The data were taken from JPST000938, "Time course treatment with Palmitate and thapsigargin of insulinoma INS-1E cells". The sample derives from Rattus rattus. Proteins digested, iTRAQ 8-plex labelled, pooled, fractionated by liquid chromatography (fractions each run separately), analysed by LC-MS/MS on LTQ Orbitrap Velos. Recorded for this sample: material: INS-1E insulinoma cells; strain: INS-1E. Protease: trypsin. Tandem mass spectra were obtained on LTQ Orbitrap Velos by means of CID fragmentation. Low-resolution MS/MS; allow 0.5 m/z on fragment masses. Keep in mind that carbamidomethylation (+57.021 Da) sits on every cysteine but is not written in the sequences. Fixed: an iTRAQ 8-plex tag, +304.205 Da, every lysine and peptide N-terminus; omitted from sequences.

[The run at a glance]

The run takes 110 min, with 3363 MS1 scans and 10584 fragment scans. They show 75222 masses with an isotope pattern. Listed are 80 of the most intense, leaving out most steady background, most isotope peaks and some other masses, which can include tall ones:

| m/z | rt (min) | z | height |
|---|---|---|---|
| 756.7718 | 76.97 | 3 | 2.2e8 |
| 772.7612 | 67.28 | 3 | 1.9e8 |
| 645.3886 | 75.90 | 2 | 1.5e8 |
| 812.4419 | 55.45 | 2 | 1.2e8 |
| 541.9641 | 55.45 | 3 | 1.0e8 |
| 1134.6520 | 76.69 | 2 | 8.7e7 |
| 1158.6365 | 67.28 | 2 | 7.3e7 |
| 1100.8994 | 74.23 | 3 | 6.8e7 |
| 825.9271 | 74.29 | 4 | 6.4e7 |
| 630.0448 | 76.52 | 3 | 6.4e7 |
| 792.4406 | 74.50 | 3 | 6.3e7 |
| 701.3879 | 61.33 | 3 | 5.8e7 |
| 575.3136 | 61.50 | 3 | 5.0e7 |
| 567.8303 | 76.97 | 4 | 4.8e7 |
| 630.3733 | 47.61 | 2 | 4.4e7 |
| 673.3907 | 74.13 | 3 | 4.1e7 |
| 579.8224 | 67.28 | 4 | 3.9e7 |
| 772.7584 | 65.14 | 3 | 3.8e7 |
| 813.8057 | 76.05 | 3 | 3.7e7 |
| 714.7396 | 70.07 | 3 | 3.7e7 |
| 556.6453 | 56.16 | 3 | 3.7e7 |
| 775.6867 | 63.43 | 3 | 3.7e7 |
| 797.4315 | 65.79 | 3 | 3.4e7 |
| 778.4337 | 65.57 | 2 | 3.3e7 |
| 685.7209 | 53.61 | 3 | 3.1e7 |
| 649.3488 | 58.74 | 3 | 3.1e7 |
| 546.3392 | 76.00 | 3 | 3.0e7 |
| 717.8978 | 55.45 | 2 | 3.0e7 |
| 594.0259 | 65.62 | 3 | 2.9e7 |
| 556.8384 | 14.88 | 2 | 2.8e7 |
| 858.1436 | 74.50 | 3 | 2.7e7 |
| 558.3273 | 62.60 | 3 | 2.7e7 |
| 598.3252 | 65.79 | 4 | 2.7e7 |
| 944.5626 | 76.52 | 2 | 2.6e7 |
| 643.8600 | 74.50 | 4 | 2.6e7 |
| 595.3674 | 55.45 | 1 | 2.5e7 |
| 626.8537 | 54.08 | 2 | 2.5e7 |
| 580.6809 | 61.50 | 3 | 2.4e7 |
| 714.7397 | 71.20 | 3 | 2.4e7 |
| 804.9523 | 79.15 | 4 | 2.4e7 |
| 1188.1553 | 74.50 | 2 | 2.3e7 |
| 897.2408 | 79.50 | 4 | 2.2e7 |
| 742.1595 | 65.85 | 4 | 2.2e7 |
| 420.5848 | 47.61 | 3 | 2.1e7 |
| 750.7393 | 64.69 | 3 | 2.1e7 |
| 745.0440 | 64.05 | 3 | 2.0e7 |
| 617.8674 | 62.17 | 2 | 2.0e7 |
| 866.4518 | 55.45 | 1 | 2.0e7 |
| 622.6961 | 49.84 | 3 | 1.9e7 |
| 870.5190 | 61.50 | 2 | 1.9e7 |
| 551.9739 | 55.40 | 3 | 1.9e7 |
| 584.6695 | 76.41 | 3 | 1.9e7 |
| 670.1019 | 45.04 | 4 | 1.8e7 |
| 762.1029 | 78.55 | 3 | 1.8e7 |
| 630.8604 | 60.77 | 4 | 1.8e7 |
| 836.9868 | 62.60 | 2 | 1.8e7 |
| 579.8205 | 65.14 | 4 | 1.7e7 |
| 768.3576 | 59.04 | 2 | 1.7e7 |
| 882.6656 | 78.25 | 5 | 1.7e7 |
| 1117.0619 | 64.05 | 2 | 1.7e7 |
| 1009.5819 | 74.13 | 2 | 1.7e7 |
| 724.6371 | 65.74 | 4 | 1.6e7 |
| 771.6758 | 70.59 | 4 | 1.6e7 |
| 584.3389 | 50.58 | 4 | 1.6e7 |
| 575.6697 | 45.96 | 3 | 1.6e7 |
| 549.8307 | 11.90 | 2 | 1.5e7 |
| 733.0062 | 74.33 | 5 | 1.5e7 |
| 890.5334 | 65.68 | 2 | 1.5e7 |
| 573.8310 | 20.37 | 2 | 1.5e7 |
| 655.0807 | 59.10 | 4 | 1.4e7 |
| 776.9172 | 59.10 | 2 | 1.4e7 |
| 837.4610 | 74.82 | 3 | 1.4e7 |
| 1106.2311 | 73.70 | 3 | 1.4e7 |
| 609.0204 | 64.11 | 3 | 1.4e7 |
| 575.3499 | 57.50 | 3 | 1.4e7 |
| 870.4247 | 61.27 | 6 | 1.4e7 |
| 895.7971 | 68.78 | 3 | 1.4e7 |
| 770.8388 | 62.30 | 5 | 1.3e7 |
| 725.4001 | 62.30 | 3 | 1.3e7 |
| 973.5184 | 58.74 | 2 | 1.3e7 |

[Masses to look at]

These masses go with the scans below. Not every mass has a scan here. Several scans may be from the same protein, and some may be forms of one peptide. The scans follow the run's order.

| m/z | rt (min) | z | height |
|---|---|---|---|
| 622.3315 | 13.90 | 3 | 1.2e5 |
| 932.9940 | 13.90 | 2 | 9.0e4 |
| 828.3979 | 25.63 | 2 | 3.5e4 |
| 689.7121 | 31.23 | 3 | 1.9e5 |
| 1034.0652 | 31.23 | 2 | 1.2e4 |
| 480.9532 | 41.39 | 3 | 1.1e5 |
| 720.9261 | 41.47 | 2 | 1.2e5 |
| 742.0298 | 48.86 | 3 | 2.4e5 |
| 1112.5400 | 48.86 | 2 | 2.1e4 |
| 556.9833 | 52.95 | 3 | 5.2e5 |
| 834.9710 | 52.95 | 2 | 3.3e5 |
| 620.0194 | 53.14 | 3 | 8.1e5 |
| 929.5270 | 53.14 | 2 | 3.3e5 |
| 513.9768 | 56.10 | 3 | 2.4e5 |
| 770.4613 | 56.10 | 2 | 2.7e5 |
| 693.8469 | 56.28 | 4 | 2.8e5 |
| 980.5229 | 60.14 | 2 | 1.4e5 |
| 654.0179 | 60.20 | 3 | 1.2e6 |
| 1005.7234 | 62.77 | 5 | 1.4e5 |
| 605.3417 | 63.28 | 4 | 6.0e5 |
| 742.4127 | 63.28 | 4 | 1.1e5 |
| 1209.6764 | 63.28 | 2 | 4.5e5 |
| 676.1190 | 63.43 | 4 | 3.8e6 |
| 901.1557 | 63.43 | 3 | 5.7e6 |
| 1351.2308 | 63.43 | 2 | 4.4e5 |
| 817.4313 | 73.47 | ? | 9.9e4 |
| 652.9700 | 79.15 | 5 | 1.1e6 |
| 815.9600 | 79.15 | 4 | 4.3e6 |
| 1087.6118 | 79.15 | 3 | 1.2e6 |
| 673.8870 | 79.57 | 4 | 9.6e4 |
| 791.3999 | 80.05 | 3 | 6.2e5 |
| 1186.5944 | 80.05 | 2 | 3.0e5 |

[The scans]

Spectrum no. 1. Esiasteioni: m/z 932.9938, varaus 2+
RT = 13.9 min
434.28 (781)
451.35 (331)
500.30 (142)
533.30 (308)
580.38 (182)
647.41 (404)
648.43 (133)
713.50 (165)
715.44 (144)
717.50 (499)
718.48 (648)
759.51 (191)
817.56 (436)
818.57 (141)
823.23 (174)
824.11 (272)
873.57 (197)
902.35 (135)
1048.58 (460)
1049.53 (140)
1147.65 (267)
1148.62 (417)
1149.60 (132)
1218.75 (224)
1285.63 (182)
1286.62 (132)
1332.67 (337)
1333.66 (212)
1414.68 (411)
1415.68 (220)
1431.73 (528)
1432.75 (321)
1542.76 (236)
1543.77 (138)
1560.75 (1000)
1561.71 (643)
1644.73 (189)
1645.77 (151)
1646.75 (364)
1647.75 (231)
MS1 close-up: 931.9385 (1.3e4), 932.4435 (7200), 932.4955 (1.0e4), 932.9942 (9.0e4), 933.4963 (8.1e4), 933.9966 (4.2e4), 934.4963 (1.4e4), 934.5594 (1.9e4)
Top candidate: EVNAVDSEHEK
Reliability: 99%
What each peak is: b1+ at 434.28, y1+ at 451.35, b2+ at 533.30, y2+ at 580.38, b3+ at 647.41, b3+ 13C at 648.43, y3+ at 717.50, b4+ at 718.48, b5+ at 817.56, b5+ 13C at 818.57, y6+ at 1048.58, y6+ 13C at 1049.53, y7+ at 1147.65, b8+ at 1148.62, b8+ 13C at 1149.60, y8+ at 1218.75, b9+ at 1285.63, b9+ 13C at 1286.62, y9+ at 1332.67, y9+ 13C at 1333.66, b10+ at 1414.68, b10+ 13C at 1415.68, y10+ at 1431.73, y10+ 13C at 1432.75

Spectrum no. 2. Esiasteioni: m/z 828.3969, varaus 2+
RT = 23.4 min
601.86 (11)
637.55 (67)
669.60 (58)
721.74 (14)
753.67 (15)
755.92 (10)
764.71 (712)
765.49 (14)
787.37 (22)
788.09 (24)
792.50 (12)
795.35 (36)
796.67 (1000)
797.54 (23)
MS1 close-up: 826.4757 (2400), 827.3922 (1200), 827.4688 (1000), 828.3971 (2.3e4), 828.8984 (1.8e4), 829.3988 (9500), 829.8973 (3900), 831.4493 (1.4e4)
Top candidate: unidentified

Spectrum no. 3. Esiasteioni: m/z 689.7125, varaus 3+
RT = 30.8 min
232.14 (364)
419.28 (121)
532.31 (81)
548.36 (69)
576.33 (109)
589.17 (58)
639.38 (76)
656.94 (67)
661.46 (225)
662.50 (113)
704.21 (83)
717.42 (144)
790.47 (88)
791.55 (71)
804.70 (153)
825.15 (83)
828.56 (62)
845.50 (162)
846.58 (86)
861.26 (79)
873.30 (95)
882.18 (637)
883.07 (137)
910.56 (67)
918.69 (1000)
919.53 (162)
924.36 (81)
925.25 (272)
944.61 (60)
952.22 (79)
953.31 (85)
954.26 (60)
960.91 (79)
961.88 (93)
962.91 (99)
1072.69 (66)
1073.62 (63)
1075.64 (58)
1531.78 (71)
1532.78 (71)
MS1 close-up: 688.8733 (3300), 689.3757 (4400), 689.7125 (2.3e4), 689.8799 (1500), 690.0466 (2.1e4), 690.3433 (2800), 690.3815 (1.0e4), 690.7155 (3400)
Top candidate: NLEEKQGAEIDGR
Reliability: 99%
What each peak is: y2+ at 232.14, b1+ at 419.28, b2+ at 532.31, y9++ at 639.38, b3+ at 661.46, b3+ 13C at 662.50, y10++ at 704.21, y7+ at 717.42, b4+ at 790.47, b9++ at 804.70, y12++ at 825.15, y8+ at 845.50, y8+ 13C at 846.58, b10++ at 861.26, b11++ at 918.69

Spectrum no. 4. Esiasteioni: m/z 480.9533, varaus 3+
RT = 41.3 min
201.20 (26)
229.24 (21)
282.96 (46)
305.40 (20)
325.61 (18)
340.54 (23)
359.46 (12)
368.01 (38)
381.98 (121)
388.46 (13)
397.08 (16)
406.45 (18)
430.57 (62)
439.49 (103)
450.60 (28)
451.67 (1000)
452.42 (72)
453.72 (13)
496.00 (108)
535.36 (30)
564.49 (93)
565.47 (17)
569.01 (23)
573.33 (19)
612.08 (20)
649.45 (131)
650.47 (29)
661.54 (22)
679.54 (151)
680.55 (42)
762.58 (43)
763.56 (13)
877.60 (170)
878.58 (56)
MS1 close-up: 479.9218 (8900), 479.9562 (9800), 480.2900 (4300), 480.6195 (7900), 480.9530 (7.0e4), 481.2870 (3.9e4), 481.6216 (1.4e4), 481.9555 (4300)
Top candidate: TENIDIK
Reliability: 99%
What each peak is: y2++ at 282.96, y3++ at 340.54, b4++ at 381.98, b5-H2O++ at 430.57, b5++ at 439.49, y1+ at 451.67, b6++ at 496.00, b2+ at 535.36, y2+ at 564.49, y2+ 13C at 565.47, b3+ at 649.45, b3+ 13C at 650.47, y3-H2O+ at 661.54, y3+ at 679.54, y3+ 13C at 680.55, b4+ at 762.58, b4+ 13C at 763.56, b5+ at 877.60, b5+ 13C at 878.58

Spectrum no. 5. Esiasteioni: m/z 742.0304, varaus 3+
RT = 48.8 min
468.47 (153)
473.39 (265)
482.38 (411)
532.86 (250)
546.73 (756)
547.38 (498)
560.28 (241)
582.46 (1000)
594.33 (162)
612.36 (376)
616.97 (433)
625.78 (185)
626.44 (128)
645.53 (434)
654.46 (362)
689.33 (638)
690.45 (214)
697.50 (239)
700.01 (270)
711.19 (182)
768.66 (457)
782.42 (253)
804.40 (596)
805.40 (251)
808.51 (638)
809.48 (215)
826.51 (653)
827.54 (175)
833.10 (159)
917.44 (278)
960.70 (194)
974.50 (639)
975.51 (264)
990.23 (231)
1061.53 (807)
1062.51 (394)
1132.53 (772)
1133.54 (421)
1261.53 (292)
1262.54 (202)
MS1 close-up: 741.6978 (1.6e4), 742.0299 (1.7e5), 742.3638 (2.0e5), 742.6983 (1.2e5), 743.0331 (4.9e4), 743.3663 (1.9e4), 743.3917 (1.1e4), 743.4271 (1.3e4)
Top candidate: GSYLTHEASGLDEQGEAR
Reliability: 99%
What each peak is: b6++ at 482.38, b7++ at 546.73, y5+ at 560.28, b8++ at 582.46, b3-H2O+ at 594.33, b3+ at 612.36, b9-H2O++ at 616.97, b9++ at 625.78, b10-H2O++ at 645.53, b10++ at 654.46, y6+ at 689.33, y6+ 13C at 690.45, y13++ at 700.01, b11++ at 711.19, b12++ at 768.66, y7+ at 804.40, y7+ 13C at 805.40, b5-H2O+ at 808.51, b5-H2O+ 13C at 809.48, b5+ at 826.51, b5+ 13C at 827.54, b13++ at 833.10, y8+ at 917.44, y9+ at 974.50, y9+ 13C at 975.51, b16++ at 990.23, y10+ at 1061.53, y10+ 13C at 1062.51, y11+ at 1132.53, y11+ 13C at 1133.54, y12+ at 1261.53, y12+ 13C at 1262.54

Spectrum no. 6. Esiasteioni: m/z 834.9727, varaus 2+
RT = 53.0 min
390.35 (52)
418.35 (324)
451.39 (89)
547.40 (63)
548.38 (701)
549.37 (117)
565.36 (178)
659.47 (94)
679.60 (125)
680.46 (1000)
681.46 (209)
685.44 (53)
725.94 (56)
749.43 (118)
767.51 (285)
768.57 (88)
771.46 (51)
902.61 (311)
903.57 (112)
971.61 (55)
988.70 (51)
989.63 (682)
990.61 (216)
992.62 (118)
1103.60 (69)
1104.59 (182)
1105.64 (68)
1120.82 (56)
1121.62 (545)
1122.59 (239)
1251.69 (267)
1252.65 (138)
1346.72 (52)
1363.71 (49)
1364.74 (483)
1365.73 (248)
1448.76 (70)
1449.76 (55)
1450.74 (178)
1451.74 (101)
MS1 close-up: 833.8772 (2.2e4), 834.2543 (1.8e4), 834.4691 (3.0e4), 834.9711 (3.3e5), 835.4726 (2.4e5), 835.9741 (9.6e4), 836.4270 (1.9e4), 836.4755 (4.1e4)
Top candidate: LFDSPQEPK
Reliability: 99%
What each peak is: a1+ at 390.35, b1+ at 418.35, y1+ at 451.39, b2-H2O+ at 547.40, y2+ at 548.38, y2+ 13C at 549.37, b2+ at 565.36, y3-H2O+ at 659.47, b3+ at 680.46, b3+ 13C at 681.46, b4-H2O+ at 749.43, b4+ at 767.51, b4+ 13C at 768.57, y5+ at 902.61, y5+ 13C at 903.57, y6-H2O+ at 971.61, y6+ at 989.63, y6+ 13C at 990.61, b6+ at 992.62, b7-H2O+ at 1103.60, y7+ at 1104.59, y7+ 13C at 1105.64, b7+ at 1121.62, b7+ 13C at 1122.59, y8+ at 1251.69, y8+ 13C at 1252.65

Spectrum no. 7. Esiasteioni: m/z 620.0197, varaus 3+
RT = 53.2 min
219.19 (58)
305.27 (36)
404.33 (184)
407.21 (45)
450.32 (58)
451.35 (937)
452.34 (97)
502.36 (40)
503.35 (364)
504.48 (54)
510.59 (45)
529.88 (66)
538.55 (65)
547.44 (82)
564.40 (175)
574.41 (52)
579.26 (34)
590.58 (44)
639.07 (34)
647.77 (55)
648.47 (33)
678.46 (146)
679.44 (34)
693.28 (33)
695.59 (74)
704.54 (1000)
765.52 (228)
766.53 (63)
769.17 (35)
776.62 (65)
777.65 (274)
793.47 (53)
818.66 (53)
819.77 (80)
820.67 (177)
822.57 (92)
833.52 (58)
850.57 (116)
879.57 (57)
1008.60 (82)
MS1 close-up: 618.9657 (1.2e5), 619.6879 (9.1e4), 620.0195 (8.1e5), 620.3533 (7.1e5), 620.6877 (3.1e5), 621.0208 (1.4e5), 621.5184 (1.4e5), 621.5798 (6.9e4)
Top candidate: VVVYGGEGDNLK
Reliability: 99%
What each peak is: b1+ at 404.33, y1+ at 451.35, y1+ 13C at 452.34, b2+ at 503.35, b2+ 13C at 504.48, y8++ or y2-NH3+ at 547.44, y2+ at 564.40, a3+ at 574.41, b10++ at 647.77, y3+ at 678.46, y3+ 13C at 679.44, b11-H2O++ at 695.59, b11++ at 704.54, b4+ at 765.52, b4+ 13C at 766.53, y4+ at 793.47, b5+ at 822.57, y5-NH3+ at 833.52, y5+ at 850.57, b6+ at 879.57, b7+ at 1008.60

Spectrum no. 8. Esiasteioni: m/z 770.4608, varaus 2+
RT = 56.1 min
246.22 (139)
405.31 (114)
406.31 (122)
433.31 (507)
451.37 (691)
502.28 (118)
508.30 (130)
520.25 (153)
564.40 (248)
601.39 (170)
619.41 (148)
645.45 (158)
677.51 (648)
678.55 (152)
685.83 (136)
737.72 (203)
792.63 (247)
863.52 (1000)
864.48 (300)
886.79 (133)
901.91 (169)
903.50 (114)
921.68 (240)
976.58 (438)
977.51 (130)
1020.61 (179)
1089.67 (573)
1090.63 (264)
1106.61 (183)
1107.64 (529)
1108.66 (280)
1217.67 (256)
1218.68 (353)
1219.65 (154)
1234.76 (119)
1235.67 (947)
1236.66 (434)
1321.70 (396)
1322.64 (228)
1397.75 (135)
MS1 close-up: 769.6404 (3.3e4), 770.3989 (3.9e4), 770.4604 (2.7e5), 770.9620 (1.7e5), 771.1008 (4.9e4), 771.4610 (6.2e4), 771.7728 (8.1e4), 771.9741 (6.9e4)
Top candidate: QSVEDILK
Reliability: 99%
What each peak is: a1+ at 405.31, b1+ at 433.31, y1+ at 451.37, b2-H2O+ at 502.28, b2+ at 520.25, y2+ at 564.40, b3-H2O+ at 601.39, b3+ at 619.41, y3+ at 677.51, y3+ 13C at 678.55, y4+ at 792.63, b5+ at 863.52, b5+ 13C at 864.48, y5-H2O+ at 903.50, y5+ at 921.68, b6+ at 976.58, b6+ 13C at 977.51, y6+ at 1020.61, b7+ at 1089.67, y7+ at 1107.64, y7+ 13C at 1108.66

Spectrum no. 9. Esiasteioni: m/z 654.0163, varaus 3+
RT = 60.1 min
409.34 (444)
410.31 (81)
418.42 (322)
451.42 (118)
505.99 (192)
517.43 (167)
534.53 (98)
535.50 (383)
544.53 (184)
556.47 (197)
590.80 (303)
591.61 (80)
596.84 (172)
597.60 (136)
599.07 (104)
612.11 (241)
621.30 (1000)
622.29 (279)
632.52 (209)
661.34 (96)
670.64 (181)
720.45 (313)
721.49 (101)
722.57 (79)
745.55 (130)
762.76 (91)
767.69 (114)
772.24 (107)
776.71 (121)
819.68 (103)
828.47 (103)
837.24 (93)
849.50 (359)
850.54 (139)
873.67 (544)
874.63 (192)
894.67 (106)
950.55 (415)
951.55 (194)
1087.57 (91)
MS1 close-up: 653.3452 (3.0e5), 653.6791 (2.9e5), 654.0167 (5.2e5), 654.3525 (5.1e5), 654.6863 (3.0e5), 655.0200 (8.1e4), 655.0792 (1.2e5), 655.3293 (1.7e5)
Top candidate: IVDLQHTEVPDAYR
Reliability: 99%
What each peak is: y3+ at 409.34, y3+ 13C at 410.31, b1+ at 418.42, b6++ at 505.99, b2+ at 517.43, y9-H2O++ at 535.50, y9++ at 544.53, b7++ at 556.47, b8-H2O++ at 612.11, y5+ at 621.30, y5+ 13C at 622.29, b3+ at 632.52, b9++ at 670.64, y6+ at 720.45, y6+ 13C at 721.49, b4+ at 745.55, b11-H2O++ at 767.69, y13++ at 772.24, b11++ at 776.71, y7+ at 849.50, y7+ 13C at 850.54, b5+ at 873.67, b5+ 13C at 874.63, y8+ at 950.55, y8+ 13C at 951.55, y9+ at 1087.57

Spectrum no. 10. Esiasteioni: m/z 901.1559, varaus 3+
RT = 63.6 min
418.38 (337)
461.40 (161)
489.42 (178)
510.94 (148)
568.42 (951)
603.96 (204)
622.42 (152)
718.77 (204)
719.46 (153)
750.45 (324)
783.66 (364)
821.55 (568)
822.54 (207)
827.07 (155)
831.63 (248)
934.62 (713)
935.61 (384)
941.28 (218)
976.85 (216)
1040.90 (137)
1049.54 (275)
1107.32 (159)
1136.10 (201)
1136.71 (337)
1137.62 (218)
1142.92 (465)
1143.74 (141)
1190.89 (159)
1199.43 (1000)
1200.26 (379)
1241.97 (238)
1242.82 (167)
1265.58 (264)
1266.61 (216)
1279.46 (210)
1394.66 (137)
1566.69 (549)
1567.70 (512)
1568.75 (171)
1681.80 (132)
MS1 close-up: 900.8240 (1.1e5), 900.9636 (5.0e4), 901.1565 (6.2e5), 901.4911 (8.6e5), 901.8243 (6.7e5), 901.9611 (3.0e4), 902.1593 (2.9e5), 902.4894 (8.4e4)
Top candidate: LAKVDATEESDLAQQYGVR
Reliability: 99%
What each peak is: b1+ at 418.38, a2+ or b3++ at 461.40, b2+ at 489.42, b4++ at 510.94, b5++ at 568.42, b6++ at 603.96, y5+ at 622.42, y6+ at 750.45, b9++ at 783.66, y7+ at 821.55, y7+ 13C at 822.54, b10++ at 827.07, y8+ at 934.62, y8+ 13C at 935.61, b12++ at 941.28, b13++ at 976.85, b14++ at 1040.90, y9+ at 1049.54, y17++ at 1107.32, y10+ at 1136.71, y10+ 13C at 1137.62, y18++ at 1142.92, y11+ at 1265.58, y11+ 13C at 1266.61, y12+ at 1394.66, y14+ at 1566.69, y14+ 13C at 1567.70, y15+ at 1681.80

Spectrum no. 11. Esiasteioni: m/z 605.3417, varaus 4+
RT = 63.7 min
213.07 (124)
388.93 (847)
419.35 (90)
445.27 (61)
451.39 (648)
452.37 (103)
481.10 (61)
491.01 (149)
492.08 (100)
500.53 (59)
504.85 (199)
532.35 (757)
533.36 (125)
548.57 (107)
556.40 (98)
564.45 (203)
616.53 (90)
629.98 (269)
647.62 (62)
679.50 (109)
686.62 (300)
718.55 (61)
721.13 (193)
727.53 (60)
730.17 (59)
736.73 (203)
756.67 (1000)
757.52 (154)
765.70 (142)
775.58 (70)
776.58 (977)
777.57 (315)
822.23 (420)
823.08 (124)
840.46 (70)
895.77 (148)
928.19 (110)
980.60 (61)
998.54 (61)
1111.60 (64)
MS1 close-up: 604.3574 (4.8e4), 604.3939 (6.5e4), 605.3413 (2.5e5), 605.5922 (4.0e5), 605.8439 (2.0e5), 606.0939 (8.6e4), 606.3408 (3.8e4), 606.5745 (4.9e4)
Top candidate: NLPPQEQM(+15.99)ISALPDIK
Reliability: 99%
What each peak is: y4++ at 388.93, b1+ at 419.35, y5++ at 445.27, y1+ at 451.39, y1+ 13C at 452.37, y6++ at 481.10, b2+ at 532.35, b2+ 13C at 533.36, b7++ at 556.40, y2+ at 564.45, b8++ at 629.98, y3+ at 679.50, b9++ at 686.62, y10++ at 718.55, b10-H2O++ at 721.13, b10++ at 730.17, b11-H2O++ at 756.67, b11++ at 765.70, y4+ at 776.58, y4+ 13C at 777.57, b12++ at 822.23, y13++ at 895.77, b14++ at 928.19, b7+ at 1111.60

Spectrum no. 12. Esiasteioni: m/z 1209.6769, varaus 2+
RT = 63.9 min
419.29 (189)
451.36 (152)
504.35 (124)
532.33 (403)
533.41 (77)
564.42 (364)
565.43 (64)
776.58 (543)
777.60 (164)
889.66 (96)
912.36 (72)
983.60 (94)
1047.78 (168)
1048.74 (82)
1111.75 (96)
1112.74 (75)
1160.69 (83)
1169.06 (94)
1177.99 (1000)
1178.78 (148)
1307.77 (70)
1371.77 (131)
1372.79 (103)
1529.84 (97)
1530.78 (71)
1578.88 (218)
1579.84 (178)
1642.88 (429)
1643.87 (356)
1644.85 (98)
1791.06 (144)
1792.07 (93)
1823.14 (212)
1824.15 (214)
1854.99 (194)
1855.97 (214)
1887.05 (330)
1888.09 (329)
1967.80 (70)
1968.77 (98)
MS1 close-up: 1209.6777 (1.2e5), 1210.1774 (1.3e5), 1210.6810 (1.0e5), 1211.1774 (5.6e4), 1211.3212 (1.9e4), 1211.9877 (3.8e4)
The same neutral mass as scan 11, at another charge and at about the same time. Recurring here: that scan's b1+, b2+, b7+, y1+, y2+ and y4+.
Top candidate: NLPPQEQM(+15.99)ISALPDIK
Reliability: 99%
What each peak is: b1+ at 419.29, y1+ at 451.36, a2+ at 504.35, b2+ at 532.33, b2+ 13C at 533.41, y2+ at 564.42, y2+ 13C at 565.43, y4+ at 776.58, y4+ 13C at 777.60, y5+ at 889.66, b6+ at 983.60, y7+ at 1047.78, y7+ 13C at 1048.74, b7+ at 1111.75, b7+ 13C at 1112.74, y8+ at 1160.69, y9+ at 1307.77, b9+ at 1371.77, b9+ 13C at 1372.79, b11+ at 1529.84, b11+ 13C at 1530.78, b12+ at 1642.88, b12+ 13C at 1643.87, b14+ at 1854.99, b14+ 13C at 1855.97, y14+ at 1887.05, y14+ 13C at 1888.09

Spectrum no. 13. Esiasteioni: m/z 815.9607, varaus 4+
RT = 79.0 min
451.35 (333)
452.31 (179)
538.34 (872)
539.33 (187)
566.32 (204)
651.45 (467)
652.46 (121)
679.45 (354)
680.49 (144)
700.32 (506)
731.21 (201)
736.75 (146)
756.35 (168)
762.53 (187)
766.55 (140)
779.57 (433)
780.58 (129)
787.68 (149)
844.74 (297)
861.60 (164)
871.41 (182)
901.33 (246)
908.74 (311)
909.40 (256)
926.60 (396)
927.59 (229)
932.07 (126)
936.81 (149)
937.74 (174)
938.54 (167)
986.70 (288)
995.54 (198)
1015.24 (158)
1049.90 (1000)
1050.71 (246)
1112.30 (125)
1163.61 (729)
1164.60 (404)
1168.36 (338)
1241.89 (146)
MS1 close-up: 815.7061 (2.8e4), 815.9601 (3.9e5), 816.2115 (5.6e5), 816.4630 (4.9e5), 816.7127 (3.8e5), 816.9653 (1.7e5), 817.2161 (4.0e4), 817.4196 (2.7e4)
Top candidate: FNISN(+0.98)GGPAPEAITDKIFQISK
Reliability: 90%
What each peak is: y1+ at 451.35, y2+ at 538.34, y2+ 13C at 539.33, b2+ at 566.32, y3+ at 651.45, y3+ 13C at 652.46, b3+ at 679.45, b3+ 13C at 680.49, y13+++ at 700.32, b12++ at 731.21, y7++ at 736.75, y15+++ at 756.35, y4-NH3+ at 762.53, b4+ at 766.55, y4+ at 779.57, y4+ 13C at 780.58, b13++ at 787.68, y9++ at 844.74, y19+++ at 861.60, y10++ at 901.33, y5+ at 926.60, y5+ 13C at 927.59, y11++ at 936.81, b7+ at 995.54, y13++ at 1049.90, b9+ at 1163.61, b9+ 13C at 1164.60, b17++ at 1168.36, b18++ at 1241.89

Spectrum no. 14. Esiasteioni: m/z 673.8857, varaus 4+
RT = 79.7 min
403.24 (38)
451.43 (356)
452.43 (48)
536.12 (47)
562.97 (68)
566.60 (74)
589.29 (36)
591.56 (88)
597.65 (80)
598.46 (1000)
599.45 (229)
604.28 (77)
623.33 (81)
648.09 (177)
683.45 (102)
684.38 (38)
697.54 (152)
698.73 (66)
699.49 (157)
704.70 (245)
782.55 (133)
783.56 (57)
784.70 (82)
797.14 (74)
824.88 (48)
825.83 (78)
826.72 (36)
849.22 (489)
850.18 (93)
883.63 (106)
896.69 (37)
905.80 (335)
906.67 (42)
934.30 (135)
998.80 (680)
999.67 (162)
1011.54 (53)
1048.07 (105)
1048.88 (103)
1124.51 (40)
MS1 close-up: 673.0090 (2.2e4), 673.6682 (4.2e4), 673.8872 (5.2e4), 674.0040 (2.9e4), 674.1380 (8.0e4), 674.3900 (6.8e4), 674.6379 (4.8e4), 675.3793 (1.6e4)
Top candidate: TKDDIIICEIGEVFK
Reliability: 99%
What each peak is: y1+ at 451.43, y1+ 13C at 452.43, b5++ at 591.56, y2+ at 598.46, y2+ 13C at 599.45, b6++ at 648.09, y3+ at 697.54, y3+ 13C at 698.73, b7++ at 704.70, b8++ at 784.70, b9++ at 849.22, y5+ at 883.63, b10-H2O++ at 896.69, b10++ at 905.80, b11++ at 934.30, b12++ at 998.80, b13++ at 1048.07

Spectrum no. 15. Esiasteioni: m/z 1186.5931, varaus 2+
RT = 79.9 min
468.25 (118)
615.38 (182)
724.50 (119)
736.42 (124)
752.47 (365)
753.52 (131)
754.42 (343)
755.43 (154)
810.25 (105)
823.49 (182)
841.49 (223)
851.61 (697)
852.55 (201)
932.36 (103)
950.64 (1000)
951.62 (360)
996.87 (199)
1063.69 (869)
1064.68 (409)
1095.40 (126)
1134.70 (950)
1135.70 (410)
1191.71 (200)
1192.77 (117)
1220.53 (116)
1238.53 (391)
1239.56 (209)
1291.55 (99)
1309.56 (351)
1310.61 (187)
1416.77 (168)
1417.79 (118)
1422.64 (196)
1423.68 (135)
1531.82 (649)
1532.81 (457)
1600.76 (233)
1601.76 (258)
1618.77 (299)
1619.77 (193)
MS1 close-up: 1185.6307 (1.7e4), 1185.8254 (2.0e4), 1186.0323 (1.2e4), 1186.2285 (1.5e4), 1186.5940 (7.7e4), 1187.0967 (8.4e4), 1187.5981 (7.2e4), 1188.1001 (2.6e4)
Top candidate: YFHVVIAGPQDSPFEGGTF
Reliability: 99%
What each peak is: b1+ at 468.25, b2+ at 615.38, a3+ at 724.50, y7-H2O+ at 736.42, b3+ at 752.47, b3+ 13C at 753.52, y7+ at 754.42, y7+ 13C at 755.43, b12++ at 810.25, a4+ at 823.49, y8+ at 841.49, b4+ at 851.61, b4+ 13C at 852.55, b5+ at 950.64, b5+ 13C at 951.62, b6+ at 1063.69, b6+ 13C at 1064.68, b7+ at 1134.70, b7+ 13C at 1135.70, b8+ at 1191.71, b8+ 13C at 1192.77, y12-H2O+ at 1220.53, y12+ at 1238.53, y12+ 13C at 1239.56, y13-H2O+ at 1291.55, y13+ at 1309.56, y13+ 13C at 1310.61, b10+ at 1416.77, b10+ 13C at 1417.79, y14+ at 1422.64, y14+ 13C at 1423.68, b11+ at 1531.82, b11+ 13C at 1532.81, b12+ at 1618.77, b12+ 13C at 1619.77

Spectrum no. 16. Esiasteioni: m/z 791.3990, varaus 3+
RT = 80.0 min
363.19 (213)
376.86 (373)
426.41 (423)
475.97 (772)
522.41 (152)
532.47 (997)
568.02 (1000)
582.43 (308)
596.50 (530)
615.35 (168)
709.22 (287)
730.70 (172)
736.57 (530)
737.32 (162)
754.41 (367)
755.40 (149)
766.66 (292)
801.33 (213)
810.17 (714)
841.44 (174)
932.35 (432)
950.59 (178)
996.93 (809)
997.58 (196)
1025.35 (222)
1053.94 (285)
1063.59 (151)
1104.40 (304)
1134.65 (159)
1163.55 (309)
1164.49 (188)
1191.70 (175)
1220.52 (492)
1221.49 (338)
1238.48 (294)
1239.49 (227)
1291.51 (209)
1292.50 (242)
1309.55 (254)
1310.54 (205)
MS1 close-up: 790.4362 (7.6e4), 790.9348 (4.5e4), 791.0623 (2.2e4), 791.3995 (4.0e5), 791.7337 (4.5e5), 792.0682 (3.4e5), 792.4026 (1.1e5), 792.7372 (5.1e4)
The same neutral mass as scan 15, in a different charge state and at about the same time. The peaks in common include that scan's b6+, b7+, b8+, b12++, y7+, y8+, y12+ and y13+.
Top candidate: YFHVVIAGPQDSPFEGGTF
Reliability: 99%
What each peak is: y4-H2O+ at 363.19, b3++ at 376.86, b4++ at 426.41, b5++ at 475.97, b6++ at 532.47, b7++ at 568.02, b8++ at 596.50, b2+ at 615.35, b10++ at 709.22, y7+ at 754.41, y7+ 13C at 755.40, b11++ at 766.66, b12++ at 810.17, y8+ at 841.44, b14++ at 932.35, b5+ at 950.59, b15++ at 996.93, b16++ at 1025.35, b17++ at 1053.94, b6+ at 1063.59, b18++ at 1104.40, b7+ at 1134.65, b8+ at 1191.70, y12+ at 1238.48, y12+ 13C at 1239.49, y13-H2O+ at 1291.51, y13-NH3+ at 1292.50, y13+ at 1309.55, y13+ 13C at 1310.54

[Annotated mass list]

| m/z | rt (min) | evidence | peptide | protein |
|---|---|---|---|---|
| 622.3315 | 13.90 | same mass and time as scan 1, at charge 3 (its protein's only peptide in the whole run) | EVNAVDSEHEK | Ide (rests on one peptide) |
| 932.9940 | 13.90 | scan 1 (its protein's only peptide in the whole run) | EVNAVDSEHEK | Ide (rests on one peptide) |
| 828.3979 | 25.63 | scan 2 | not assigned | - |
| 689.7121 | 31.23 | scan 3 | NLEEKQGAEIDGR | Ncl |
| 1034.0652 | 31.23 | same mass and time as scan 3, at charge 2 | NLEEKQGAEIDGR | Ncl |
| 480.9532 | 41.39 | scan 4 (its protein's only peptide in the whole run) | TENIDIK | Ggps1 (rests on one peptide) |
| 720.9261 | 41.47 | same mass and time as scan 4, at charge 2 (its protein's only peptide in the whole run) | TENIDIK | Ggps1 (rests on one peptide) |
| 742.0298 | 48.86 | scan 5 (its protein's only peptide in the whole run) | GSYLTHEASGLDEQGEAR | Cadm4 (rests on one peptide) |
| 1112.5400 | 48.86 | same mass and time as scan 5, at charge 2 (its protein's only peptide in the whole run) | GSYLTHEASGLDEQGEAR | Cadm4 (rests on one peptide) |
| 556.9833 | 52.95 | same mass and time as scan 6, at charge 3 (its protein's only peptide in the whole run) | LFDSPQEPK | Dennd4c (rests on one peptide) |
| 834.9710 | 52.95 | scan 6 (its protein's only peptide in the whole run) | LFDSPQEPK | Dennd4c (rests on one peptide) |
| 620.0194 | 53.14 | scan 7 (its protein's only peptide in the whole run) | VVVYGGEGDNLK | Hectd3 (rests on one peptide) |
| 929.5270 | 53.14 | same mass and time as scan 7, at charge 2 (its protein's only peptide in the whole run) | VVVYGGEGDNLK | Hectd3 (rests on one peptide) |
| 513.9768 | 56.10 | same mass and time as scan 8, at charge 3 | QSVEDILK | a variant or close relative of Pgm1 |
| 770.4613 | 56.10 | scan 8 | QSVEDILK | a variant or close relative of Pgm1 |
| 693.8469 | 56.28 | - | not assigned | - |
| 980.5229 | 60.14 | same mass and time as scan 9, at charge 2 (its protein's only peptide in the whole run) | IVDLQHTEVPDAYR | Natd1 (rests on one peptide) |
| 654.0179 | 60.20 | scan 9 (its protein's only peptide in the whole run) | IVDLQHTEVPDAYR | Natd1 (rests on one peptide) |
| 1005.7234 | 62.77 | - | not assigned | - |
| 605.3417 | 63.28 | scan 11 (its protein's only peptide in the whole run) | NLPPQEQM(+15.99)ISALPDIK | Ppm1g (rests on one peptide) |
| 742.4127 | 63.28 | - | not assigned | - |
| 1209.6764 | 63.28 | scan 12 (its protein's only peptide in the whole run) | NLPPQEQM(+15.99)ISALPDIK | Ppm1g (rests on one peptide) |
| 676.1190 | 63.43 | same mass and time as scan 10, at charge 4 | LAKVDATEESDLAQQYGVR | P4hb |
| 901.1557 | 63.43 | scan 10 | LAKVDATEESDLAQQYGVR | P4hb |
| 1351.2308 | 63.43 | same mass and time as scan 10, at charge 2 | LAKVDATEESDLAQQYGVR | P4hb |
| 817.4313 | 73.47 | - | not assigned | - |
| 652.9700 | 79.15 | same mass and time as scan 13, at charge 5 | FNISN(+0.98)GGPAPEAITDKIFQISK | Pgm1 |
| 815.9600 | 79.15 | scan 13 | FNISN(+0.98)GGPAPEAITDKIFQISK | Pgm1 |
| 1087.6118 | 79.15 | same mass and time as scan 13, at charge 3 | FNISN(+0.98)GGPAPEAITDKIFQISK | Pgm1 |
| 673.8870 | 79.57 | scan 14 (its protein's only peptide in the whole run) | TKDDIIICEIGEVFK | Samm50 (rests on one peptide) |
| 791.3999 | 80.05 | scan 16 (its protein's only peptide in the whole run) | YFHVVIAGPQDSPFEGGTF | Ube2n (rests on one peptide) |
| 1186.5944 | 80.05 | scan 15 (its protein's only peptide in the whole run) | YFHVVIAGPQDSPFEGGTF | Ube2n (rests on one peptide) |

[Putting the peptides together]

- Scans 8 and 13: 2 peptides of Phosphoglucomutase-1 (Pgm1, P38652, Rattus norvegicus) or of its close relatives.